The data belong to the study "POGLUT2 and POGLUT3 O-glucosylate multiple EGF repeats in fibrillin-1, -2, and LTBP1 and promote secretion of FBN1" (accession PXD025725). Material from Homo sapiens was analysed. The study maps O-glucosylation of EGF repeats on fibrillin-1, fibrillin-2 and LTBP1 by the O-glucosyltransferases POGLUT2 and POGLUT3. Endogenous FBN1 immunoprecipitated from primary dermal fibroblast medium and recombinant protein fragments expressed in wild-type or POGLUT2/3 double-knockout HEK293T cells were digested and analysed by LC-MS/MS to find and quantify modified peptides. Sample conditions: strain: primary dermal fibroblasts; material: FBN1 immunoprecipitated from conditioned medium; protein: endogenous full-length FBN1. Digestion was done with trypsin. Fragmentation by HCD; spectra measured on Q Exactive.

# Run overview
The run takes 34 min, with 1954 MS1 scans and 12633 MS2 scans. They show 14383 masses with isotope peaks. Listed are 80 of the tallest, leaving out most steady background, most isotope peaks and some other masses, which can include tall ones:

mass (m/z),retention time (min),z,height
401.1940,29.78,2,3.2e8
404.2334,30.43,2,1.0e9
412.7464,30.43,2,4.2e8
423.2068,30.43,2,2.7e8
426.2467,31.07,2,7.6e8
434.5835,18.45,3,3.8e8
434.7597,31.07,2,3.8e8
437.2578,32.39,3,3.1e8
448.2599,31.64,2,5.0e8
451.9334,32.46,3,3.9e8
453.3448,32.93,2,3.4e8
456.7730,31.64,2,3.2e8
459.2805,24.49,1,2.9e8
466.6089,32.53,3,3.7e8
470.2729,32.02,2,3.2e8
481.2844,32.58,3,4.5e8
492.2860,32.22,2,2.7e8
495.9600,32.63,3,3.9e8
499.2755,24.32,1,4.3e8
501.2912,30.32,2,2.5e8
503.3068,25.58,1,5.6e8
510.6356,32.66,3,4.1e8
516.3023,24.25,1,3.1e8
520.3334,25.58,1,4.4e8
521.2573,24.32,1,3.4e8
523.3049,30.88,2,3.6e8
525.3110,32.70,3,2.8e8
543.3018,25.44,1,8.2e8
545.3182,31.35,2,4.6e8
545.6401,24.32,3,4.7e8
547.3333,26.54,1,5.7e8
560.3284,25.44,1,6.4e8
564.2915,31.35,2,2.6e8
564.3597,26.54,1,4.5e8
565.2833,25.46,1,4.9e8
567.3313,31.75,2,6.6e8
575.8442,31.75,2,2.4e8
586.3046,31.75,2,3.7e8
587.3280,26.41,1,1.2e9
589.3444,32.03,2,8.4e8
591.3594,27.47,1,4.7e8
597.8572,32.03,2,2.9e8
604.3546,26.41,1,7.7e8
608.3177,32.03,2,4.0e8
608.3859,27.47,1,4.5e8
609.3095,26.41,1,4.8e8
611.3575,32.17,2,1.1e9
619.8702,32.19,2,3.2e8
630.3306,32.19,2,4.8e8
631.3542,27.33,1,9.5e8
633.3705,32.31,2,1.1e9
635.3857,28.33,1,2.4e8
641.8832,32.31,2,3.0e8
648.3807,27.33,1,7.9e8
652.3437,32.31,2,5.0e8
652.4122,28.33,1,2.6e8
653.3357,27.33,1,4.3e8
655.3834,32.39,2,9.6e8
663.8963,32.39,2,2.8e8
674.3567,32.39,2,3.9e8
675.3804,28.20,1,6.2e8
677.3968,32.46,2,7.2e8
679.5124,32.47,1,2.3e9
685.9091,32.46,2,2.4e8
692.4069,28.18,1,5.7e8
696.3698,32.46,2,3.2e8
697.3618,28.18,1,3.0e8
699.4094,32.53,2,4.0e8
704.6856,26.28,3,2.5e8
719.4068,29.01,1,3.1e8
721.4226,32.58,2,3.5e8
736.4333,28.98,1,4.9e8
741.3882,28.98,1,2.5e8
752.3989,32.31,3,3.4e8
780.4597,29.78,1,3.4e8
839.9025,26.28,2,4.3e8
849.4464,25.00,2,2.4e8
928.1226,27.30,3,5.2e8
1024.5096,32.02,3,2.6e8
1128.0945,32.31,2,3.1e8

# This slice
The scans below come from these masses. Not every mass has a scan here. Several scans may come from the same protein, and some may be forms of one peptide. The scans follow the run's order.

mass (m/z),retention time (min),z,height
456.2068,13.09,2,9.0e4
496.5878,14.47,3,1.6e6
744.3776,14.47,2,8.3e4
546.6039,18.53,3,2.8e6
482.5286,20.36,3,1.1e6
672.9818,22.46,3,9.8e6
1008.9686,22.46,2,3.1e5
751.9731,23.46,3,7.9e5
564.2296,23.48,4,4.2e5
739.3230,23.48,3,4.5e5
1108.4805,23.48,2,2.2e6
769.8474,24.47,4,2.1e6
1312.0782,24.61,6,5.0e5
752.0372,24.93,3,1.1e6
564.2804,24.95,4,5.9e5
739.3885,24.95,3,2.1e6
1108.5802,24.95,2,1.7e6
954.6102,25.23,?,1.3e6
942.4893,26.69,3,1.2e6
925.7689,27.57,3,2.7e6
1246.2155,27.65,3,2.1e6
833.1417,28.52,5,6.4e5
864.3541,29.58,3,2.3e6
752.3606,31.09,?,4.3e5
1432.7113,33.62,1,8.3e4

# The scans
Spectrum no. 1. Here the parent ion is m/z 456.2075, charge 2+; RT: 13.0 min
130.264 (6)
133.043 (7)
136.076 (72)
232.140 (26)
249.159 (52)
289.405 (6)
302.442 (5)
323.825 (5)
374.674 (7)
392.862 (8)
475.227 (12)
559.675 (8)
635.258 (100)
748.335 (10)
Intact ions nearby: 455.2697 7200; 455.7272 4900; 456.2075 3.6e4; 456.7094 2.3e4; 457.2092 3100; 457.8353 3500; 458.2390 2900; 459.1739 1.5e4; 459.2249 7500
Rank 1: YLC[Carbamidomethyl]QN[Deamidated]GR
Estimated confidence: 0.95
Interpreted peaks: [(232.14, "y2"), (475.23, "y4"), (635.26, "y5"), (748.34, "y6"), (374.67, "y6 2+"), (249.16, "a2"), (133.04, "immonium C(cam)"), (136.08, "immonium Y")]

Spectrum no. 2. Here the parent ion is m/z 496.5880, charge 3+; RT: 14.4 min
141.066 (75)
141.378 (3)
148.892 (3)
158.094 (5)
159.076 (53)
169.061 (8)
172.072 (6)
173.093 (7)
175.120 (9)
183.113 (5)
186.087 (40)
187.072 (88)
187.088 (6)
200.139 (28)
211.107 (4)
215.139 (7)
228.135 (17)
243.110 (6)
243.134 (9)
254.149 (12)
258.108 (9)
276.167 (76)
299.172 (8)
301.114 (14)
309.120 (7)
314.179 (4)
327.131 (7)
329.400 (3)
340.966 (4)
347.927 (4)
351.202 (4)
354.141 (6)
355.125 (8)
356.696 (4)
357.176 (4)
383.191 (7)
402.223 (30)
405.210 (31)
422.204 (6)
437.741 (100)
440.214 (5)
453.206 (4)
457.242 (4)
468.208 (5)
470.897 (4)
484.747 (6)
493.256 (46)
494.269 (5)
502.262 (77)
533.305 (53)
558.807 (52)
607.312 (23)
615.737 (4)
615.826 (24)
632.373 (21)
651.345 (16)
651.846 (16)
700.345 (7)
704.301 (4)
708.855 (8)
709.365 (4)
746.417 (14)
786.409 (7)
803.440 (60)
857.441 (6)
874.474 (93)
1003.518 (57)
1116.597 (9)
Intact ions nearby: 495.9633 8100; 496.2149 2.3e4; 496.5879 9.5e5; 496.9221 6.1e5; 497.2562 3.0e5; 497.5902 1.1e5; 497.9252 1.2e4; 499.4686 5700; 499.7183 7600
Rank 1: ADANLEAGNVKETR
Estimated confidence: 0.99
Interpreted peaks: [(175.12, "y1"), (276.17, "y2"), (405.21, "y3"), (533.31, "y4"), (632.37, "y5"), (746.42, "y6"), (803.44, "y7"), (402.22, "y7 2+"), (874.47, "y8"), (437.74, "y8 2+"), (1003.52, "y9"), (502.26, "y9 2+"), (1116.60, "y10"), (558.81, "y10 2+"), (615.83, "y11 2+"), (651.35, "y12 2+"), (708.86, "y13 2+"), (187.07, "b2"), (258.11, "b3"), (158.09, "y1-NH3"), (786.41, "y7-NH3"), (857.44, "y8-NH3"), (493.26, "y9-H2O 2+"), (607.31, "y11-NH3 2+"), (700.35, "y13-NH3 2+"), (169.06, "b2-H2O"), (354.14, "b4-H2O"), (355.13, "b4-NH3"), (468.21, "b5-NH3"), (159.08, "a2"), (172.07, "internal-GN"), (186.09, "internal-AN"), (200.14, "internal-NL-CO"), (215.14, "internal-LE-CO"), (228.14, "internal-NL"), (243.11, "internal-AGN"), (243.13, "internal-LE"), (299.17, "internal-ANL"), (301.11, "internal-DAN"), (357.18, "internal-NLE"), (651.85, "y12 2+ 13C")]

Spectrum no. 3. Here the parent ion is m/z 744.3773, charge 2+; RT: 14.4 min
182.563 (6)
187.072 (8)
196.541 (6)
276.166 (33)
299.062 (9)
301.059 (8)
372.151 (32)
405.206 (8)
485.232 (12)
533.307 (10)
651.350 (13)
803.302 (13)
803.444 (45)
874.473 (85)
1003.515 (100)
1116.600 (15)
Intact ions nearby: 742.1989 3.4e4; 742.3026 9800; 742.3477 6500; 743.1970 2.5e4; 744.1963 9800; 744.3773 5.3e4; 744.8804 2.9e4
Same neutral mass as scan 2, in a different charge state and at about the same time. The peaks in common include scan 2's y2, y3, y4, y7, y8, y9, y10 and y12 2+.
Rank 1: ADANLEAGNVKETR
Estimated confidence: 0.99
Interpreted peaks: [(276.17, "y2"), (405.21, "y3"), (533.31, "y4"), (803.44, "y7"), (874.47, "y8"), (1003.52, "y9"), (1116.60, "y10"), (651.35, "y12 2+"), (187.07, "b2"), (372.15, "b4"), (485.23, "b5")]

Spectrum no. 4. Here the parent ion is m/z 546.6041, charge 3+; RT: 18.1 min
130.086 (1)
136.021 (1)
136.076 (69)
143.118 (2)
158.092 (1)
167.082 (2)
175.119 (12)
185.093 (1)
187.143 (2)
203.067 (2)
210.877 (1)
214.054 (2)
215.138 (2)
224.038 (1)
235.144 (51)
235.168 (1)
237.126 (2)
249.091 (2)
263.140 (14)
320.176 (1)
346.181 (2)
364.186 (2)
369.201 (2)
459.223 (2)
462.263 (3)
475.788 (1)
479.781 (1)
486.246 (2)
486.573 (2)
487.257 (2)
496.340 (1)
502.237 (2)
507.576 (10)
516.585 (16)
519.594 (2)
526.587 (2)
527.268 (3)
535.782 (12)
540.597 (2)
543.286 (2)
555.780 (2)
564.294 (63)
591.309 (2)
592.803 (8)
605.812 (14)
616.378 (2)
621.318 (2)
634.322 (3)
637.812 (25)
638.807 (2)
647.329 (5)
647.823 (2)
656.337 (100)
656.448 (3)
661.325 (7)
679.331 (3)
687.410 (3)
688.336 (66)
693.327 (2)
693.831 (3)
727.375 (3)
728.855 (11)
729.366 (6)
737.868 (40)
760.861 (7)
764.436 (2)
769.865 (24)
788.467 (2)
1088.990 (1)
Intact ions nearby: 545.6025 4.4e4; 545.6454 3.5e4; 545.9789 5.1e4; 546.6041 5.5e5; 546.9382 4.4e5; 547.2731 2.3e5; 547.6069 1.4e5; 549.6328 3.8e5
Rank 1: no reliable match

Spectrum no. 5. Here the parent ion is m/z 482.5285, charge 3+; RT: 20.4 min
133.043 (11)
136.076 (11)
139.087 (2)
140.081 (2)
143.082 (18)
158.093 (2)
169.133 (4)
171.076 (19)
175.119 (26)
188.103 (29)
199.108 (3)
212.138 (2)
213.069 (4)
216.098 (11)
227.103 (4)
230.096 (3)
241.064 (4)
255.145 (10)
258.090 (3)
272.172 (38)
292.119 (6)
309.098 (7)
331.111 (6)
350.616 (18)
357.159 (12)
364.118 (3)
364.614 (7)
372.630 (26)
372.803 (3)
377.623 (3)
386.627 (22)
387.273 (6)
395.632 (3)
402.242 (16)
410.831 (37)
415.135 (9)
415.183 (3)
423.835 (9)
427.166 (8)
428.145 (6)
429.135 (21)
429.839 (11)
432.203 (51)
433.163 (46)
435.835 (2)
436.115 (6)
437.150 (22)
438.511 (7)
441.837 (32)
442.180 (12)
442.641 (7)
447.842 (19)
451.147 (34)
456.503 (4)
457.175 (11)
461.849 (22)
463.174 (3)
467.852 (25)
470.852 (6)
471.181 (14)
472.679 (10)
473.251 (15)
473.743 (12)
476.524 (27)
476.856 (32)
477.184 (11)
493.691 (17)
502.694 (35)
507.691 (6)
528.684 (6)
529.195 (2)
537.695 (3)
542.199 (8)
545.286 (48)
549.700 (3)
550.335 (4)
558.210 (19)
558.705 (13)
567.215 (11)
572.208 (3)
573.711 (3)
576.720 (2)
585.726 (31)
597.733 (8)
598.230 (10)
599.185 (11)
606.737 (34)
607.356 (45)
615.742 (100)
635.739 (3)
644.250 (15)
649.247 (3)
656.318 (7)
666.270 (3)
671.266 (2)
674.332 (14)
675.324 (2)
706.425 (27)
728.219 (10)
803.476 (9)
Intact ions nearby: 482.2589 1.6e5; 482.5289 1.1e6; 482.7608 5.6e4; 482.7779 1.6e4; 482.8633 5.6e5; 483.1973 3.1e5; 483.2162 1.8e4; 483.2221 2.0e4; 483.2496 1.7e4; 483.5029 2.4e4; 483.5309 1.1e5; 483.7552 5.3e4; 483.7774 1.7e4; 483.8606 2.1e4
Rank 1: NTPEYEELC[Carbamidomethyl]PR, carrying a calcium ion in place of two protons (+37.947 Da) at an undetermined site
Estimated confidence: 0.90
Interpreted peaks: [(175.12, "y1"), (272.17, "y2"), (432.20, "y3"), (545.29, "y4"), (674.33, "y5"), (567.22, "y8 2+"), (615.74, "y9 2+"), (410.83, "y9 3+"), (666.27, "y10 2+"), (216.10, "b2"), (158.09, "y1-NH3"), (255.15, "y2-NH3"), (656.32, "y5-H2O"), (558.21, "y8-H2O 2+"), (558.71, "y8-NH3 2+"), (606.74, "y9-H2O 2+"), (188.10, "a2"), (476.52, "parent-H2O 3+"), (476.86, "parent-NH3 3+"), (133.04, "immonium C(cam)"), (136.08, "immonium Y")]

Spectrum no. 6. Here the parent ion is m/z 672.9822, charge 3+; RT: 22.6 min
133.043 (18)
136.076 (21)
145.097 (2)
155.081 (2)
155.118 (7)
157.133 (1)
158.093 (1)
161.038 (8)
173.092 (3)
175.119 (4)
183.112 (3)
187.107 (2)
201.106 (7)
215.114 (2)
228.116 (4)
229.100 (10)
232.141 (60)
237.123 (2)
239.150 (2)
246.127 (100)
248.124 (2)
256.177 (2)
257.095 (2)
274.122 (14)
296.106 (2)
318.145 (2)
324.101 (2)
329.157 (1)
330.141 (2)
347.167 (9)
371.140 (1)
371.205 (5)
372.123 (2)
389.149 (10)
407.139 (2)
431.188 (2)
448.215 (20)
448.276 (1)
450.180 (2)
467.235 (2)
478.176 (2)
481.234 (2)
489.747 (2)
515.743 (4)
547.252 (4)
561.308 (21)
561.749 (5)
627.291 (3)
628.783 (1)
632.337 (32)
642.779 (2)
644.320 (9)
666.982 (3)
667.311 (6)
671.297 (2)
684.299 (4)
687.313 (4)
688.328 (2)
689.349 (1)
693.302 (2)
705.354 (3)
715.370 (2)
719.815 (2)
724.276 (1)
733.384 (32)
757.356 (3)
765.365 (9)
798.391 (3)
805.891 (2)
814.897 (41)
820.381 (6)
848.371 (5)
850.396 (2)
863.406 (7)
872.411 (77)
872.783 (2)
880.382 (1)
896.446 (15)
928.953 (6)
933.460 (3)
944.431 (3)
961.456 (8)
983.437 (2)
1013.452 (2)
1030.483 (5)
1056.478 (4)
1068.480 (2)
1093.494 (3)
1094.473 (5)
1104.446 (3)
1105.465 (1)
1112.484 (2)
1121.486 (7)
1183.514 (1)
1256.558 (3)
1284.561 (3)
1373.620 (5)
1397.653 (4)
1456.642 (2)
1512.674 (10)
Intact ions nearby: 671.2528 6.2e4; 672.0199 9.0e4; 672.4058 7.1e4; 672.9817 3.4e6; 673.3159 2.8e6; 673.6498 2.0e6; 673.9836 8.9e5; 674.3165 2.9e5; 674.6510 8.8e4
Rank 1: C[Carbamidomethyl]IDVRPGYC[Carbamidomethyl]YTALTN[Deamidated]GR
Estimated confidence: 0.99
Interpreted peaks: [(175.12, "y1"), (232.14, "y2"), (347.17, "y3"), (448.22, "y4"), (632.34, "y6"), (733.38, "y7"), (896.45, "y8"), (1056.48, "y9"), (1373.62, "y12"), (687.31, "y12 2+"), (765.37, "y13 2+"), (814.90, "y14 2+"), (872.41, "y15 2+"), (928.95, "y16 2+"), (274.12, "b2"), (389.15, "b3"), (644.32, "b5"), (798.39, "b7"), (961.46, "b8"), (481.23, "b8 2+"), (1121.49, "b9"), (1284.56, "b10"), (642.78, "b10 2+"), (693.30, "b11 2+"), (1456.64, "b12"), (158.09, "y1-NH3"), (215.11, "y2-NH3"), (329.16, "y3-H2O"), (330.14, "y3-NH3"), (431.19, "y4-NH3"), (715.37, "y7-H2O"), (805.89, "y14-H2O 2+"), (863.41, "y15-H2O 2+"), (371.14, "b3-H2O"), (627.29, "b5-NH3"), (944.43, "b8-NH3"), (684.30, "b11-H2O 2+"), (719.82, "b12-H2O 2+"), (133.04, "a1"), (246.13, "a2"), (933.46, "a8"), (1093.49, "a9"), (1256.56, "a10"), (666.98, "parent-H2O 3+"), (667.31, "parent-NH3 3+"), (145.10, "internal-TA-CO"), (155.08, "internal-PG"), (173.09, "internal-TA"), (256.18, "internal-VR"), (296.11, "internal-YC[Carbamidomethyl]-CO"), (318.15, "internal-PGY"), (324.10, "internal-YC[Carbamidomethyl]"), (371.21, "internal-DVR"), (478.18, "internal-PGYC[Carbamidomethyl]"), (136.08, "immonium Y")]

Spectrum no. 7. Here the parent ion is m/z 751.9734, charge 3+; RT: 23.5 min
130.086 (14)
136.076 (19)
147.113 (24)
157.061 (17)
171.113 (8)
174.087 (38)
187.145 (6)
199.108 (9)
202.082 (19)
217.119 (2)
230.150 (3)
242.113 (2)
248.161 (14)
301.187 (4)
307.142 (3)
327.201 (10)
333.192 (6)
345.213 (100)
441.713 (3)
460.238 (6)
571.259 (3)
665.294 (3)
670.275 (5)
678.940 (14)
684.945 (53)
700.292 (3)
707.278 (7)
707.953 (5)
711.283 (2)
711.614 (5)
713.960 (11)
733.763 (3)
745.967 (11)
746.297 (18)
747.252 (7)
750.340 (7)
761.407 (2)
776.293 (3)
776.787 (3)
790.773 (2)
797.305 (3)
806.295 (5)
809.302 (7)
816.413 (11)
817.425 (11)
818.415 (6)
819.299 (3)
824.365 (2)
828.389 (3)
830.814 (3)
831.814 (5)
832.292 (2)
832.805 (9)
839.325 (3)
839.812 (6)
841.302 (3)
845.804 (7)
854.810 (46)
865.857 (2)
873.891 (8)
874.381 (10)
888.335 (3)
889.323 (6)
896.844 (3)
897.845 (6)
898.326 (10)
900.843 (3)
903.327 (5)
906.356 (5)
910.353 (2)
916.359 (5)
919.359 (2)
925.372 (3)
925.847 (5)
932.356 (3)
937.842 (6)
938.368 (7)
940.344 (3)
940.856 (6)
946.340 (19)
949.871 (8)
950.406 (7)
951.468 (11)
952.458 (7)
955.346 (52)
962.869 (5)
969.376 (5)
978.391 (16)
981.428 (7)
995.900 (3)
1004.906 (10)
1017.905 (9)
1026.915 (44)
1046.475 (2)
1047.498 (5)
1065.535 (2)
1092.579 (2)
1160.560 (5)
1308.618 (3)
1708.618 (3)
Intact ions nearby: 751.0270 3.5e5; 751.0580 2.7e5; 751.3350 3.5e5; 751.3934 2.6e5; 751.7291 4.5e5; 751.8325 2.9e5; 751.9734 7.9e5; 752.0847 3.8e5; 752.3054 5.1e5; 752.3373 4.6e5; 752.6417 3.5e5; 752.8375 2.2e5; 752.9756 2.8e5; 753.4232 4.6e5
Rank 1: NSPGSFIC[Carbamidomethyl]EC[Carbamidomethyl]SSESTLDPTK plus a potassium ion in place of a proton (+37.956 Da), site not determined
Estimated confidence: 0.90
Interpreted peaks: [(147.11, "y1"), (248.16, "y2"), (345.21, "y3"), (460.24, "y4"), (761.41, "y7"), (776.29, "y13 2+"), (906.36, "y15 2+"), (949.87, "y16 2+"), (978.39, "y17 2+"), (1026.92, "y18 2+"), (684.95, "y18 3+"), (713.96, "y19 3+"), (202.08, "b2"), (130.09, "y1-NH3"), (230.15, "y2-H2O"), (327.20, "y3-H2O"), (1047.50, "y10-NH3"), (897.85, "y15-NH3 2+"), (969.38, "y17-H2O 2+"), (1017.91, "y18-H2O 2+"), (174.09, "a2"), (745.97, "parent-H2O 3+"), (746.30, "parent-NH3 3+"), (242.11, "internal-SPG")]

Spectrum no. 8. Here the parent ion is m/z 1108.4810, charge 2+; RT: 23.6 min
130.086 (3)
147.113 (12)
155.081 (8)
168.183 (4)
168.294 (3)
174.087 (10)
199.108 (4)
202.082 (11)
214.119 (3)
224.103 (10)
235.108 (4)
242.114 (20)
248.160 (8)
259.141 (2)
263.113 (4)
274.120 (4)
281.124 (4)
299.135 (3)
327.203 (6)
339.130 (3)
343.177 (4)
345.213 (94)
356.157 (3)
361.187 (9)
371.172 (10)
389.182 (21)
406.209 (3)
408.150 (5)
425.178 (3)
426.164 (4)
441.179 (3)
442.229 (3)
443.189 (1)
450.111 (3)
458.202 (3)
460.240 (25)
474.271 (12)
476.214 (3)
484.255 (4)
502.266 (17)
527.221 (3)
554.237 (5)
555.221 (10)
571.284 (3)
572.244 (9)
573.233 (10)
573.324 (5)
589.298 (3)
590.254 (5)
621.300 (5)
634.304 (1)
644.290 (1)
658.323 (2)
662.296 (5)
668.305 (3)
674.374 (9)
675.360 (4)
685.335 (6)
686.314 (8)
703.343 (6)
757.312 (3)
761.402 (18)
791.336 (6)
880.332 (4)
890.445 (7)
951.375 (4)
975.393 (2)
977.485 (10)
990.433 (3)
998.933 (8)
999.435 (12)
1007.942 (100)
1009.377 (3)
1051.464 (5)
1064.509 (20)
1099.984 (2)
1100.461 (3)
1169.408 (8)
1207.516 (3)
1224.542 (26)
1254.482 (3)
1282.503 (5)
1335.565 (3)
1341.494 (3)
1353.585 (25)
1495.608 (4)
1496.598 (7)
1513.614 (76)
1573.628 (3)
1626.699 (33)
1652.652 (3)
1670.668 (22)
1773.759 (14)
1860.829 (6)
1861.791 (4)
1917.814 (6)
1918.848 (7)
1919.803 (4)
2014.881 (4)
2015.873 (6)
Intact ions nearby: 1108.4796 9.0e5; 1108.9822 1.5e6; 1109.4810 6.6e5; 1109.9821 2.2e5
Relative to scan 7, this peptide measures about 37.95 Da lighter. The peaks in common include that scan's b2, y1, y2, y3, y4 and y7. Shifted by that mass, divided by the ion's charge: that scan's y13 2+ to 757.31, y18 2+ to 1007.94.
Rank 1: NSPGSFIC[Carbamidomethyl]EC[Carbamidomethyl]SSESTLDPTK
Estimated confidence: 0.99
Interpreted peaks: [(147.11, "y1"), (248.16, "y2"), (345.21, "y3"), (460.24, "y4"), (573.32, "y5"), (674.37, "y6"), (761.40, "y7"), (890.45, "y8"), (977.49, "y9"), (1064.51, "y10"), (1224.54, "y11"), (1353.59, "y12"), (1513.61, "y13"), (757.31, "y13 2+"), (1626.70, "y14"), (1773.76, "y15"), (1917.81, "y17"), (2014.88, "y18"), (1007.94, "y18 2+"), (1051.46, "y19 2+"), (202.08, "b2"), (299.14, "b3"), (356.16, "b4"), (443.19, "b5"), (590.25, "b6"), (703.34, "b7"), (130.09, "y1-NH3"), (327.20, "y3-H2O"), (442.23, "y4-H2O"), (1207.52, "y11-NH3"), (1335.57, "y12-H2O"), (1495.61, "y13-H2O"), (1496.60, "y13-NH3"), (998.93, "y18-H2O 2+"), (999.44, "y18-NH3 2+"), (281.12, "b3-H2O"), (339.13, "b4-NH3"), (425.18, "b5-H2O"), (426.16, "b5-NH3"), (572.24, "b6-H2O"), (573.23, "b6-NH3"), (685.34, "b7-H2O"), (686.31, "b7-NH3"), (975.39, "b9-NH3"), (174.09, "a2"), (155.08, "internal-PG"), (199.11, "internal-PT"), (224.10, "internal-SPG-H2O"), (235.11, "internal-SF"), (242.11, "internal-SPG"), (274.12, "internal-IC[Carbamidomethyl]"), (389.18, "internal-PGSF"), (450.11, "internal-C[Carbamidomethyl]EC[Carbamidomethyl]"), (502.27, "internal-PGSFI"), (662.30, "internal-PGSFIC[Carbamidomethyl]"), (2015.87, "y18 13C")]

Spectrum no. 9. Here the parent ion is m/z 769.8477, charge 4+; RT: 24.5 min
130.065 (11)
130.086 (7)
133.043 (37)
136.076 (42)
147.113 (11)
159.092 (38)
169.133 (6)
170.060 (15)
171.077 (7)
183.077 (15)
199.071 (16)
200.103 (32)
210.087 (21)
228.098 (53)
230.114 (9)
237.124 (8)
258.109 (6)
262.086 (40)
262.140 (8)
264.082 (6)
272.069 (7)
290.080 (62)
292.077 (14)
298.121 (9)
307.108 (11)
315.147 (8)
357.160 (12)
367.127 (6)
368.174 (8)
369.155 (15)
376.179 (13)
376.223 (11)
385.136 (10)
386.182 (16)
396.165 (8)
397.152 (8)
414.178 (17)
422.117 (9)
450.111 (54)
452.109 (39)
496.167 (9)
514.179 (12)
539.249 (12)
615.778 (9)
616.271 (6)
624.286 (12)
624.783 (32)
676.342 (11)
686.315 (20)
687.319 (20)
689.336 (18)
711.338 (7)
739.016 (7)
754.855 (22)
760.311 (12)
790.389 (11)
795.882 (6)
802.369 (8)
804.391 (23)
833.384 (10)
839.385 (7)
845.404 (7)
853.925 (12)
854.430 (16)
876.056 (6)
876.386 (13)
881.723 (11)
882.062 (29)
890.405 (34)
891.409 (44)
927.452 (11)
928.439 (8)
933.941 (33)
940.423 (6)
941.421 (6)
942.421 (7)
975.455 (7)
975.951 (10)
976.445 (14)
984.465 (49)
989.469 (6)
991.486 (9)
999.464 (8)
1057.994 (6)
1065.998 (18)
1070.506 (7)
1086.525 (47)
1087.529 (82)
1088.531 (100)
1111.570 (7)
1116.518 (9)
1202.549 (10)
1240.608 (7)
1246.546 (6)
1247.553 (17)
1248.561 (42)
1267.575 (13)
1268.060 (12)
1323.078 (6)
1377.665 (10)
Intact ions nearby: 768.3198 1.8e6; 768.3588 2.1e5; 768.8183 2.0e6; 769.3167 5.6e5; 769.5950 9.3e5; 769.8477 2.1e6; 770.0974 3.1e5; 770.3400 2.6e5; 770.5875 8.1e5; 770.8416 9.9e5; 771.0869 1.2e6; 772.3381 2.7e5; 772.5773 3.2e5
Rank 1: SEW[Oxidation]QRGDVFTC[Carbamidomethyl]SVMHEALHNHYTQK
Estimated confidence: 0.55
Competing matches: SEWQRGDVFTC[Carbamidomethyl]SVM[Oxidation]HEALHNHYTQK (0.25)
Same sequence; the site is what is uncertain.
Interpreted peaks (best match): [(147.11, "y1"), (376.22, "y3"), (676.34, "y5"), (790.39, "y6"), (927.45, "y7"), (1111.57, "y9"), (1240.61, "y10"), (1377.67, "y11"), (689.34, "y11 2+"), (754.86, "y12 2+"), (804.39, "y13 2+"), (130.09, "y1-NH3"), (795.88, "y13-NH3 2+"), (839.39, "y14-NH3 2+"), (199.07, "b2-H2O"), (133.04, "immonium C(cam)"), (136.08, "immonium Y"), (159.09, "immonium W")]

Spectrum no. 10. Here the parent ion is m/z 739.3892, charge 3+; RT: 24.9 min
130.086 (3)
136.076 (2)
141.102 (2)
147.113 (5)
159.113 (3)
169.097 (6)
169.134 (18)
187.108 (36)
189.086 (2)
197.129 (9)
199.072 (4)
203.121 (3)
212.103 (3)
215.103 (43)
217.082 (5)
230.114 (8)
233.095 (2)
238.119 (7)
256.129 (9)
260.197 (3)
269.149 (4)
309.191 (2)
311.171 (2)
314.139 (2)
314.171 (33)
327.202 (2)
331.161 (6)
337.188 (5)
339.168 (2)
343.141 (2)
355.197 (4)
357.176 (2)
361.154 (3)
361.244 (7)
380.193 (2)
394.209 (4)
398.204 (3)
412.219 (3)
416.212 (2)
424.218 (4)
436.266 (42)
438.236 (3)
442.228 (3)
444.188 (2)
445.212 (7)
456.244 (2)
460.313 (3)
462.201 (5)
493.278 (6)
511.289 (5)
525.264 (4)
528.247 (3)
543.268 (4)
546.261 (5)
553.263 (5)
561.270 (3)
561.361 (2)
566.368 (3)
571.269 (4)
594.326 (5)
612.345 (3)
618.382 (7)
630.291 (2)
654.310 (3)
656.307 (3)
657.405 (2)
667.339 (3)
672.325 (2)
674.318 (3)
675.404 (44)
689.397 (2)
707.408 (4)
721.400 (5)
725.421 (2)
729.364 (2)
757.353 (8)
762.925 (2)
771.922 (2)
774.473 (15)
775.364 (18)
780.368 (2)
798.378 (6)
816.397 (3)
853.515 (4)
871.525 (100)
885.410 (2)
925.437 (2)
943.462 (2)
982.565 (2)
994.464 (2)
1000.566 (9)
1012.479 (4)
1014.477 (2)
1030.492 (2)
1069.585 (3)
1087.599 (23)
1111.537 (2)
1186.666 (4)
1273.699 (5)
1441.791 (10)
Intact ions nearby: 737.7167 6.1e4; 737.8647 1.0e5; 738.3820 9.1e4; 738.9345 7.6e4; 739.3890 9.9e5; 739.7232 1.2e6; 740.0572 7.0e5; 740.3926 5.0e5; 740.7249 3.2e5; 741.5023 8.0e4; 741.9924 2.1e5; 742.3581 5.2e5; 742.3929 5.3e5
Rank 1: DVVMTQTPASVSEPVGGTVTIK
Estimated confidence: 0.99
Interpreted peaks: [(147.11, "y1"), (260.20, "y2"), (361.24, "y3"), (460.31, "y4"), (561.36, "y5"), (618.38, "y6"), (675.40, "y7"), (774.47, "y8"), (871.53, "y9"), (436.27, "y9 2+"), (1000.57, "y10"), (1087.60, "y11"), (1186.67, "y12"), (1273.70, "y13"), (1441.79, "y15"), (721.40, "y15 2+"), (771.92, "y16 2+"), (215.10, "b2"), (314.17, "b3"), (445.21, "b4"), (546.26, "b5"), (674.32, "b6"), (775.36, "b7"), (943.46, "b9"), (1030.49, "b10"), (130.09, "y1-NH3"), (853.52, "y9-H2O"), (982.57, "y10-H2O"), (1069.59, "y11-H2O"), (762.93, "y16-H2O 2+"), (528.25, "b5-H2O"), (656.31, "b6-H2O"), (757.35, "b7-H2O"), (925.44, "b9-H2O"), (1012.48, "b10-H2O"), (1111.54, "b11-H2O"), (187.11, "a2"), (141.10, "internal-PA-CO"), (169.10, "internal-PA"), (169.13, "internal-PV-CO"), (189.09, "internal-SE-CO"), (197.13, "internal-PV"), (199.07, "internal-SE-H2O"), (212.10, "internal-TQ-H2O"), (217.08, "internal-SE"), (230.11, "internal-TQ"), (233.10, "internal-MT"), (238.12, "internal-PAS-H2O"), (256.13, "internal-PAS"), (311.17, "internal-PVGG"), (331.16, "internal-TQT"), (343.14, "internal-MTQ-H2O"), (355.20, "internal-PASV"), (357.18, "internal-TPAS"), (361.15, "internal-MTQ"), (398.20, "internal-QTPA"), (412.22, "internal-PVGGT"), (442.23, "internal-PASVS"), (462.20, "internal-MTQT"), (511.29, "internal-PVGGTV"), (571.27, "internal-PASVSE")]

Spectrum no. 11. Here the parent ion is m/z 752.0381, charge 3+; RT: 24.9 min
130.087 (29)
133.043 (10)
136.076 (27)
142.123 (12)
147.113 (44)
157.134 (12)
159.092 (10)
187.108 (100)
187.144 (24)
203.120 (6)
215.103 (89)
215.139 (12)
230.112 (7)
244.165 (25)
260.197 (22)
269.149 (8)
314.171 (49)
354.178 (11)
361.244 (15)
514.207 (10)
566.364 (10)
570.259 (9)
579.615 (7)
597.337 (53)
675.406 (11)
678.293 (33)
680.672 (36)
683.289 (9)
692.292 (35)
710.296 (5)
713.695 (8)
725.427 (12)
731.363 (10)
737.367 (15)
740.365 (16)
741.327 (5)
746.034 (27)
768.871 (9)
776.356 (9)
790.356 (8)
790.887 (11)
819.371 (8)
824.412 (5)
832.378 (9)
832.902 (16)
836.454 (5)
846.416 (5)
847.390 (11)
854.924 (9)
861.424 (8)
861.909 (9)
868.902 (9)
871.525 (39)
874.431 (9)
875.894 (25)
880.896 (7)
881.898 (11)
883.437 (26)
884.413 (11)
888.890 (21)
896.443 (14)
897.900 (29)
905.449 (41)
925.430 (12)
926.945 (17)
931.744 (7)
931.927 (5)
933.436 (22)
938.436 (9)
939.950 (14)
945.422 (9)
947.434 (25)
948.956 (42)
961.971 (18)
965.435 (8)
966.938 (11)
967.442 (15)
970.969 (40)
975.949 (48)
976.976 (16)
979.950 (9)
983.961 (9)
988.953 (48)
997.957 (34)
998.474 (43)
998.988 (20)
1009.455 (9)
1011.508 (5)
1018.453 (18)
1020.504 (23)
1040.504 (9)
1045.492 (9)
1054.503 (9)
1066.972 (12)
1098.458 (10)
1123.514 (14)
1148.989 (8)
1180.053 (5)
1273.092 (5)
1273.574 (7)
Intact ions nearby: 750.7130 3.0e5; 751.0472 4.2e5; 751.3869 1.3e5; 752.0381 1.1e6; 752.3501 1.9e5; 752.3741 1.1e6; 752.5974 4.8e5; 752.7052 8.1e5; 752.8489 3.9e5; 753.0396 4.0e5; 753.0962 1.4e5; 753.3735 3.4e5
Relative to scan 10, the neutral mass is about 37.95 Da heavier. The peaks in common include scan 10's b2, b3, y1, y2, y3, y7 and y9. Moved by the same mass, divided by the ion's charge: scan 10's y15 2+ to 740.37.
Rank 1: DVVMTQTPASVSEPVGGTVTIK, carrying a calcium ion in place of two protons (+37.947 Da) at an undetermined site
Estimated confidence: 0.90
Interpreted peaks: [(147.11, "y1"), (260.20, "y2"), (361.24, "y3"), (675.41, "y7"), (871.53, "y9"), (740.37, "y15 2+"), (854.92, "y17 2+"), (905.45, "y18 2+"), (970.97, "y19 2+"), (1020.50, "y20 2+"), (680.67, "y20 3+"), (713.70, "y21 3+"), (215.10, "b2"), (314.17, "b3"), (130.09, "y1-NH3"), (731.36, "y15-H2O 2+"), (846.42, "y17-NH3 2+"), (896.44, "y18-H2O 2+"), (961.97, "y19-H2O 2+"), (187.11, "a2"), (746.03, "parent-H2O 3+")]

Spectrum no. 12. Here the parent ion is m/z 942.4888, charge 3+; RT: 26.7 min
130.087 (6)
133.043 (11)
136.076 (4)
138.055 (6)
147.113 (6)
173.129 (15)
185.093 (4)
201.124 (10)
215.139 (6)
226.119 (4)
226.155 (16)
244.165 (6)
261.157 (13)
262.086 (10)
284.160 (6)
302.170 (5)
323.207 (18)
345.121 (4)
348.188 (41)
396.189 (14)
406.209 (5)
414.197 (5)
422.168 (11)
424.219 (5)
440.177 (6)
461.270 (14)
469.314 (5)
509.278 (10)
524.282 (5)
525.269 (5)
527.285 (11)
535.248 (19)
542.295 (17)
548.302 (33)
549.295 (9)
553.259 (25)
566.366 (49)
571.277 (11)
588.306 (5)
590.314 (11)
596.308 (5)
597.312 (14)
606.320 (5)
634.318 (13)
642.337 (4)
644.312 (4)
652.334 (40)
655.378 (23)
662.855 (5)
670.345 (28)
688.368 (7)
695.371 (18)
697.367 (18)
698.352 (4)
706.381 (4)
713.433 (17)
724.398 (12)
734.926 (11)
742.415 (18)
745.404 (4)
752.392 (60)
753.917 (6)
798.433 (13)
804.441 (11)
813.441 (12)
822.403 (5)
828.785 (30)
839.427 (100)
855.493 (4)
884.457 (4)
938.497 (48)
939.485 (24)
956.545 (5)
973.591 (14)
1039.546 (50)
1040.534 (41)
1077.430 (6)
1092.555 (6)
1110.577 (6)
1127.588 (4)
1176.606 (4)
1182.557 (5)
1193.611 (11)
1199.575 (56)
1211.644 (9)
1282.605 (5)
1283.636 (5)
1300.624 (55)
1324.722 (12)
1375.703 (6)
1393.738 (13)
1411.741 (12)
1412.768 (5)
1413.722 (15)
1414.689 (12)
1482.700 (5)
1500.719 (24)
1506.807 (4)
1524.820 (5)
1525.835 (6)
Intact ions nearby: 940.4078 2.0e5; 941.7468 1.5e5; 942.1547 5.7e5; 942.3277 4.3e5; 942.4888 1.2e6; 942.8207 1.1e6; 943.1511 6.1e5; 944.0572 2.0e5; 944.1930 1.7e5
Rank 1: no confident match

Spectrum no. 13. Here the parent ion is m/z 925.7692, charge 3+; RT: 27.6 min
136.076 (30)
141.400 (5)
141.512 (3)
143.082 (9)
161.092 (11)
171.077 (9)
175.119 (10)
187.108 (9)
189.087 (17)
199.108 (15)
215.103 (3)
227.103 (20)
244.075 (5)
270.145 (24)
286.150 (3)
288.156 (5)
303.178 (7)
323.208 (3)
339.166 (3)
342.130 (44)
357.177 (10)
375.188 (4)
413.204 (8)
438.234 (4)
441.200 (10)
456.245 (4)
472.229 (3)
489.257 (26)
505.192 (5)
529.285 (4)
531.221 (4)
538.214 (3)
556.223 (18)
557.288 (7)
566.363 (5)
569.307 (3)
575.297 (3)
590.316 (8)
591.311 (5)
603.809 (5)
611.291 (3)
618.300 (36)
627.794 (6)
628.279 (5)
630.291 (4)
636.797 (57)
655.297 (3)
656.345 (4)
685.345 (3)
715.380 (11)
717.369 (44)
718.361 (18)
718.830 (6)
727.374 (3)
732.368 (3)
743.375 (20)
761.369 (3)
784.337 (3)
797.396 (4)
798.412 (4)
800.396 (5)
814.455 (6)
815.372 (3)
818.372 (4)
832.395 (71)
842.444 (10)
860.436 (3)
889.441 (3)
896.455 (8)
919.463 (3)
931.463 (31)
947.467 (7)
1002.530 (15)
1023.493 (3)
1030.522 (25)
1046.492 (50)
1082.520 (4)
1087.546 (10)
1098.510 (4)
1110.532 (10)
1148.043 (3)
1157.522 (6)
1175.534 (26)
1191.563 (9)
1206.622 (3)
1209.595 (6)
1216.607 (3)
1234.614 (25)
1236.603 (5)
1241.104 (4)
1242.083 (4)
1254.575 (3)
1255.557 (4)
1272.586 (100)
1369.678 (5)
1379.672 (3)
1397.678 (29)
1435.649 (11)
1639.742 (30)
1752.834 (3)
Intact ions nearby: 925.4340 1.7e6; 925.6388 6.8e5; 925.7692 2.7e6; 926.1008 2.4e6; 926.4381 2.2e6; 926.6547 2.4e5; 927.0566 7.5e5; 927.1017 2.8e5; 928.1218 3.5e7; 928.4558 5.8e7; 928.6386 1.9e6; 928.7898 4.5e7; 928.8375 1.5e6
Rank 1: unassigned

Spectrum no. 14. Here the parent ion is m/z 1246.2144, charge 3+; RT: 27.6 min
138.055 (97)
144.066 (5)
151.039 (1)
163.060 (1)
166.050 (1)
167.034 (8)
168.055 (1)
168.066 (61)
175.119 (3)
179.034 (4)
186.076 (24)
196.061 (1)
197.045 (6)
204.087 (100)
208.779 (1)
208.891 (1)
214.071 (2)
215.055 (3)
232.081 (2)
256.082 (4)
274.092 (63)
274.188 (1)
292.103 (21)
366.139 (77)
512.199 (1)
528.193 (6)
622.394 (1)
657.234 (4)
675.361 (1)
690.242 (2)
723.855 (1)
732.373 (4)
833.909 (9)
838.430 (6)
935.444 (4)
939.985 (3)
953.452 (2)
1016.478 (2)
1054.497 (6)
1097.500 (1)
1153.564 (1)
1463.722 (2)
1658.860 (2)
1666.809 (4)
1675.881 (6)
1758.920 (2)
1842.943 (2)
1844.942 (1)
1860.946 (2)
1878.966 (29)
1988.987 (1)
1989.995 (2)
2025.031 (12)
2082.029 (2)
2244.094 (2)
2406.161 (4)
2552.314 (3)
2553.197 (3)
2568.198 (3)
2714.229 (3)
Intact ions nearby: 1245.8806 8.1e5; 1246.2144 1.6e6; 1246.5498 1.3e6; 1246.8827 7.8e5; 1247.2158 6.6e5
Rank 1: VLPVN[Glycan:HexNAc4Hex5Fuc1NeuAc1]VTDYC[Carbamidomethyl]QLVR with an M+1 precursor
Estimated confidence: 0.90
Interpreted peaks: [(175.12, "y1"), (274.19, "y2"), (675.36, "y5"), (838.43, "y6"), (953.45, "y7"), (1054.50, "y8"), (1153.56, "y9"), (1463.72, "y12"), (732.37, "y12 2+"), (622.39, "b6"), (935.44, "y7-H2O"), (723.86, "y12-NH3 2+"), (138.06, "ox HexNAc fragment"), (144.07, "ox HexNAc fragment"), (168.07, "ox HexNAc-2H2O"), (186.08, "ox HexNAc-H2O"), (204.09, "ox HexNAc"), (274.09, "ox NeuAc-H2O"), (292.10, "ox NeuAc"), (366.14, "ox HexHexNAc"), (512.20, "ox HexHexNAcFuc"), (528.19, "ox Hex2HexNAc"), (657.23, "ox HexHexNAcNeuAc"), (939.99, "Y1 2+"), (1675.88, "Y0"), (1878.97, "Y1"), (2025.03, "Y1+Fuc"), (2082.03, "Y2"), (2244.09, "Y3"), (2406.16, "Y4"), (2568.20, "Y5")]

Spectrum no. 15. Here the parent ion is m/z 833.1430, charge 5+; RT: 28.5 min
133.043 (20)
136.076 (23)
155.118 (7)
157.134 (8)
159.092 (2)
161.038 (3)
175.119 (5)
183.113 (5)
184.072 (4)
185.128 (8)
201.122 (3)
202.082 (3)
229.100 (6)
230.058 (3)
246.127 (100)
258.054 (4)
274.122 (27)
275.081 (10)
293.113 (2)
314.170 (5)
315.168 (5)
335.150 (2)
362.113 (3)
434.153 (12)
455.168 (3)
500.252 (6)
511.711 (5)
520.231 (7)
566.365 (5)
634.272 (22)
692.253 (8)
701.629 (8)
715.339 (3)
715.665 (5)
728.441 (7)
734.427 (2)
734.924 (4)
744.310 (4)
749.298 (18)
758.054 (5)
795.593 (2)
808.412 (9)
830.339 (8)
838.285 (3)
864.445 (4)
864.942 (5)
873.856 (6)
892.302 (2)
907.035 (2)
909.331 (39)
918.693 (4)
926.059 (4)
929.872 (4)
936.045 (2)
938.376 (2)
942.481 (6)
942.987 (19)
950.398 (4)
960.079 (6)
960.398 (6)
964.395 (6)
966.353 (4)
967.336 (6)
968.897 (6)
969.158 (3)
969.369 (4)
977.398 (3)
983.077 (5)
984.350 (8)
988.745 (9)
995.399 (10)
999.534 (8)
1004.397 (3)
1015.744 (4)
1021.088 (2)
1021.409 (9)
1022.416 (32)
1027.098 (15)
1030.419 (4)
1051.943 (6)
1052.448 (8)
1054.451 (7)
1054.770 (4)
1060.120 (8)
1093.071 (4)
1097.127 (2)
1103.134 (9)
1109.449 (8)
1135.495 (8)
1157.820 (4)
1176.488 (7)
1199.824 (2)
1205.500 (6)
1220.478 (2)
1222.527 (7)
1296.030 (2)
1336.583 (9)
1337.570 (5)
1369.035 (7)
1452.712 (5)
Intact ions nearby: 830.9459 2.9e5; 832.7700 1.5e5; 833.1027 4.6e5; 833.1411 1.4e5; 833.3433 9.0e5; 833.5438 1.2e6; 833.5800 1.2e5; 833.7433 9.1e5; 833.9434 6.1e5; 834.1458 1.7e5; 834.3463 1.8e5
Rank 1: no peptide assigned

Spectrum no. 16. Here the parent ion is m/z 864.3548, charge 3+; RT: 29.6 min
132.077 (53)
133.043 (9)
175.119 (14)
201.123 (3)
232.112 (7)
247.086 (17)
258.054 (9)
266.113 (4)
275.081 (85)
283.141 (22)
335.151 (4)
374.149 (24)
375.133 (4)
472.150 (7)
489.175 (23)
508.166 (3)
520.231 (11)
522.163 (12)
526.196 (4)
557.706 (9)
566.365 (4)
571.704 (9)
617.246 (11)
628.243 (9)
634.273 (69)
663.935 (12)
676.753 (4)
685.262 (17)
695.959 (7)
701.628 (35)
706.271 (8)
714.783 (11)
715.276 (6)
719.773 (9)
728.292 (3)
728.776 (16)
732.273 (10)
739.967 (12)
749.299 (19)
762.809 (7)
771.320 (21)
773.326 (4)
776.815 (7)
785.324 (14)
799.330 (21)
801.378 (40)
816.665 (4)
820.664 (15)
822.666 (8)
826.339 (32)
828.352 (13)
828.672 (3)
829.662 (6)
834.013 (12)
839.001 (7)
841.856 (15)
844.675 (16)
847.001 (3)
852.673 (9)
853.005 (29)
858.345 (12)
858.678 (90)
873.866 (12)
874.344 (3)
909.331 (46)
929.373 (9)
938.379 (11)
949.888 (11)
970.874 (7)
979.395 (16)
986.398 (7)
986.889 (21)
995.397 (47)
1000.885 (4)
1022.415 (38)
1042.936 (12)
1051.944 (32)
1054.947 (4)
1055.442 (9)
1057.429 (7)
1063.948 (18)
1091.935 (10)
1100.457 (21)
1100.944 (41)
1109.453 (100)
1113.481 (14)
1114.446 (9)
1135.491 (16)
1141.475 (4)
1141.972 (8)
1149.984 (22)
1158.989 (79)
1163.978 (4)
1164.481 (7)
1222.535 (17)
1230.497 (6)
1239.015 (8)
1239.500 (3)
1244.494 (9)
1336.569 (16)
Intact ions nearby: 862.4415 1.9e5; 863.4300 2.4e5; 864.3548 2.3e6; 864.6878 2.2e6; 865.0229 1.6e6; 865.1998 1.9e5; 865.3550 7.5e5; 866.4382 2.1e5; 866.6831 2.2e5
Rank 1: NC[Carbamidomethyl]VDINEC[Carbamidomethyl]VLNSLLC[Carbamidomethyl]DNGQC[Carbamidomethyl]R with a calcium ion in place of two protons (+37.947 Da) (unlocalised)
Estimated confidence: 0.90
Interpreted peaks: [(175.12, "y1"), (335.15, "y2"), (232.11, "y3 2+"), (520.23, "y4"), (634.27, "y5"), (749.30, "y6"), (909.33, "y7"), (1022.42, "y8"), (1135.49, "y9"), (1222.54, "y10"), (1336.57, "y11"), (938.38, "y15 2+"), (995.40, "y16 2+"), (1051.94, "y17 2+"), (1109.45, "y18 2+"), (739.97, "y18 3+"), (1158.99, "y19 2+"), (1239.02, "y20 2+"), (826.34, "y20 3+"), (275.08, "b2"), (374.15, "b3"), (489.18, "b4"), (617.25, "y5-NH3"), (732.27, "y6-NH3"), (929.37, "y15-H2O 2+"), (986.40, "y16-H2O 2+"), (986.89, "y16-NH3 2+"), (1042.94, "y17-H2O 2+"), (1100.46, "y18-H2O 2+"), (1100.94, "y18-NH3 2+"), (1149.98, "y19-H2O 2+"), (1230.50, "y20-NH3 2+"), (258.05, "b2-NH3"), (472.15, "b4-NH3"), (247.09, "a2"), (858.35, "parent-H2O 3+"), (858.68, "parent-NH3 3+"), (201.12, "internal-SL"), (375.13, "internal-C[Carbamidomethyl]VD"), (133.04, "immonium C(cam)")]

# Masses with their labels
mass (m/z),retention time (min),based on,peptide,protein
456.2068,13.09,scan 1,YLC[Carbamidomethyl]QN[Deamidated]GR,FBN1
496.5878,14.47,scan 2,ADANLEAGNVKETR,FBN1
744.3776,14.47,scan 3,ADANLEAGNVKETR,FBN1
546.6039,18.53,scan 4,not assigned,-
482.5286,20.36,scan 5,"NTPEYEELC[Carbamidomethyl]PR, carrying a calcium ion in place of two protons (+37.947 Da) at an undetermined site",FBN1
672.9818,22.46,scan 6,C[Carbamidomethyl]IDVRPGYC[Carbamidomethyl]YTALTN[Deamidated]GR,FBN1
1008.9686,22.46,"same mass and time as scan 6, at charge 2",C[Carbamidomethyl]IDVRPGYC[Carbamidomethyl]YTALTN[Deamidated]GR,FBN1
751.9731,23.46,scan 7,NSPGSFIC[Carbamidomethyl]EC[Carbamidomethyl]SSESTLDPTK + a potassium ion in place of a proton (+37.956 Da) (site open),FBN1
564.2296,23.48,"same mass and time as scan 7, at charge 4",NSPGSFIC[Carbamidomethyl]EC[Carbamidomethyl]SSESTLDPTK with a potassium ion in place of a proton (+37.956 Da); the site is not settled,FBN1
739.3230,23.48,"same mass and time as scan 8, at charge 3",NSPGSFIC[Carbamidomethyl]EC[Carbamidomethyl]SSESTLDPTK,FBN1
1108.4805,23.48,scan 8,NSPGSFIC[Carbamidomethyl]EC[Carbamidomethyl]SSESTLDPTK,FBN1
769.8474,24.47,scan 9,SEW[Oxidation]QRGDVFTC[Carbamidomethyl]SVMHEALHNHYTQK (uncertain),-
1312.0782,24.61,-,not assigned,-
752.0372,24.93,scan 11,DVVMTQTPASVSEPVGGTVTIK + a calcium ion in place of two protons (+37.947 Da) (site open),-
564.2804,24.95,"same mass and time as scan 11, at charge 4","DVVMTQTPASVSEPVGGTVTIK and a calcium ion in place of two protons (+37.947 Da), position not fixed by the fragments",-
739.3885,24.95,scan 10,DVVMTQTPASVSEPVGGTVTIK,-
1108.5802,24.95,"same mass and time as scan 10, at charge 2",DVVMTQTPASVSEPVGGTVTIK,-
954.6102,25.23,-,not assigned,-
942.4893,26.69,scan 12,not assigned,-
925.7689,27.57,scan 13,not assigned,-
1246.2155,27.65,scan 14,VLPVN[Glycan:HexNAc4Hex5Fuc1NeuAc1]VTDYC[Carbamidomethyl]QLVR with an M+1 precursor,FBN1
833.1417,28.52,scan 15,not assigned,-
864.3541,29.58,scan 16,"NC[Carbamidomethyl]VDINEC[Carbamidomethyl]VLNSLLC[Carbamidomethyl]DNGQC[Carbamidomethyl]R plus a calcium ion in place of two protons (+37.947 Da), site not determined",FBN1
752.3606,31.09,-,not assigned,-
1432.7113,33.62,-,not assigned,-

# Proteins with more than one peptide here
- Scans 1, 2, 3, 5, 6, 7, 8, 14 and 16: 7 peptides of Fibrillin-1 (FBN1, P35555). These scans cover residues 25-38, 328-344, 444-464, 762-782, 823-842 and 1000-1010 of its 2871 residues.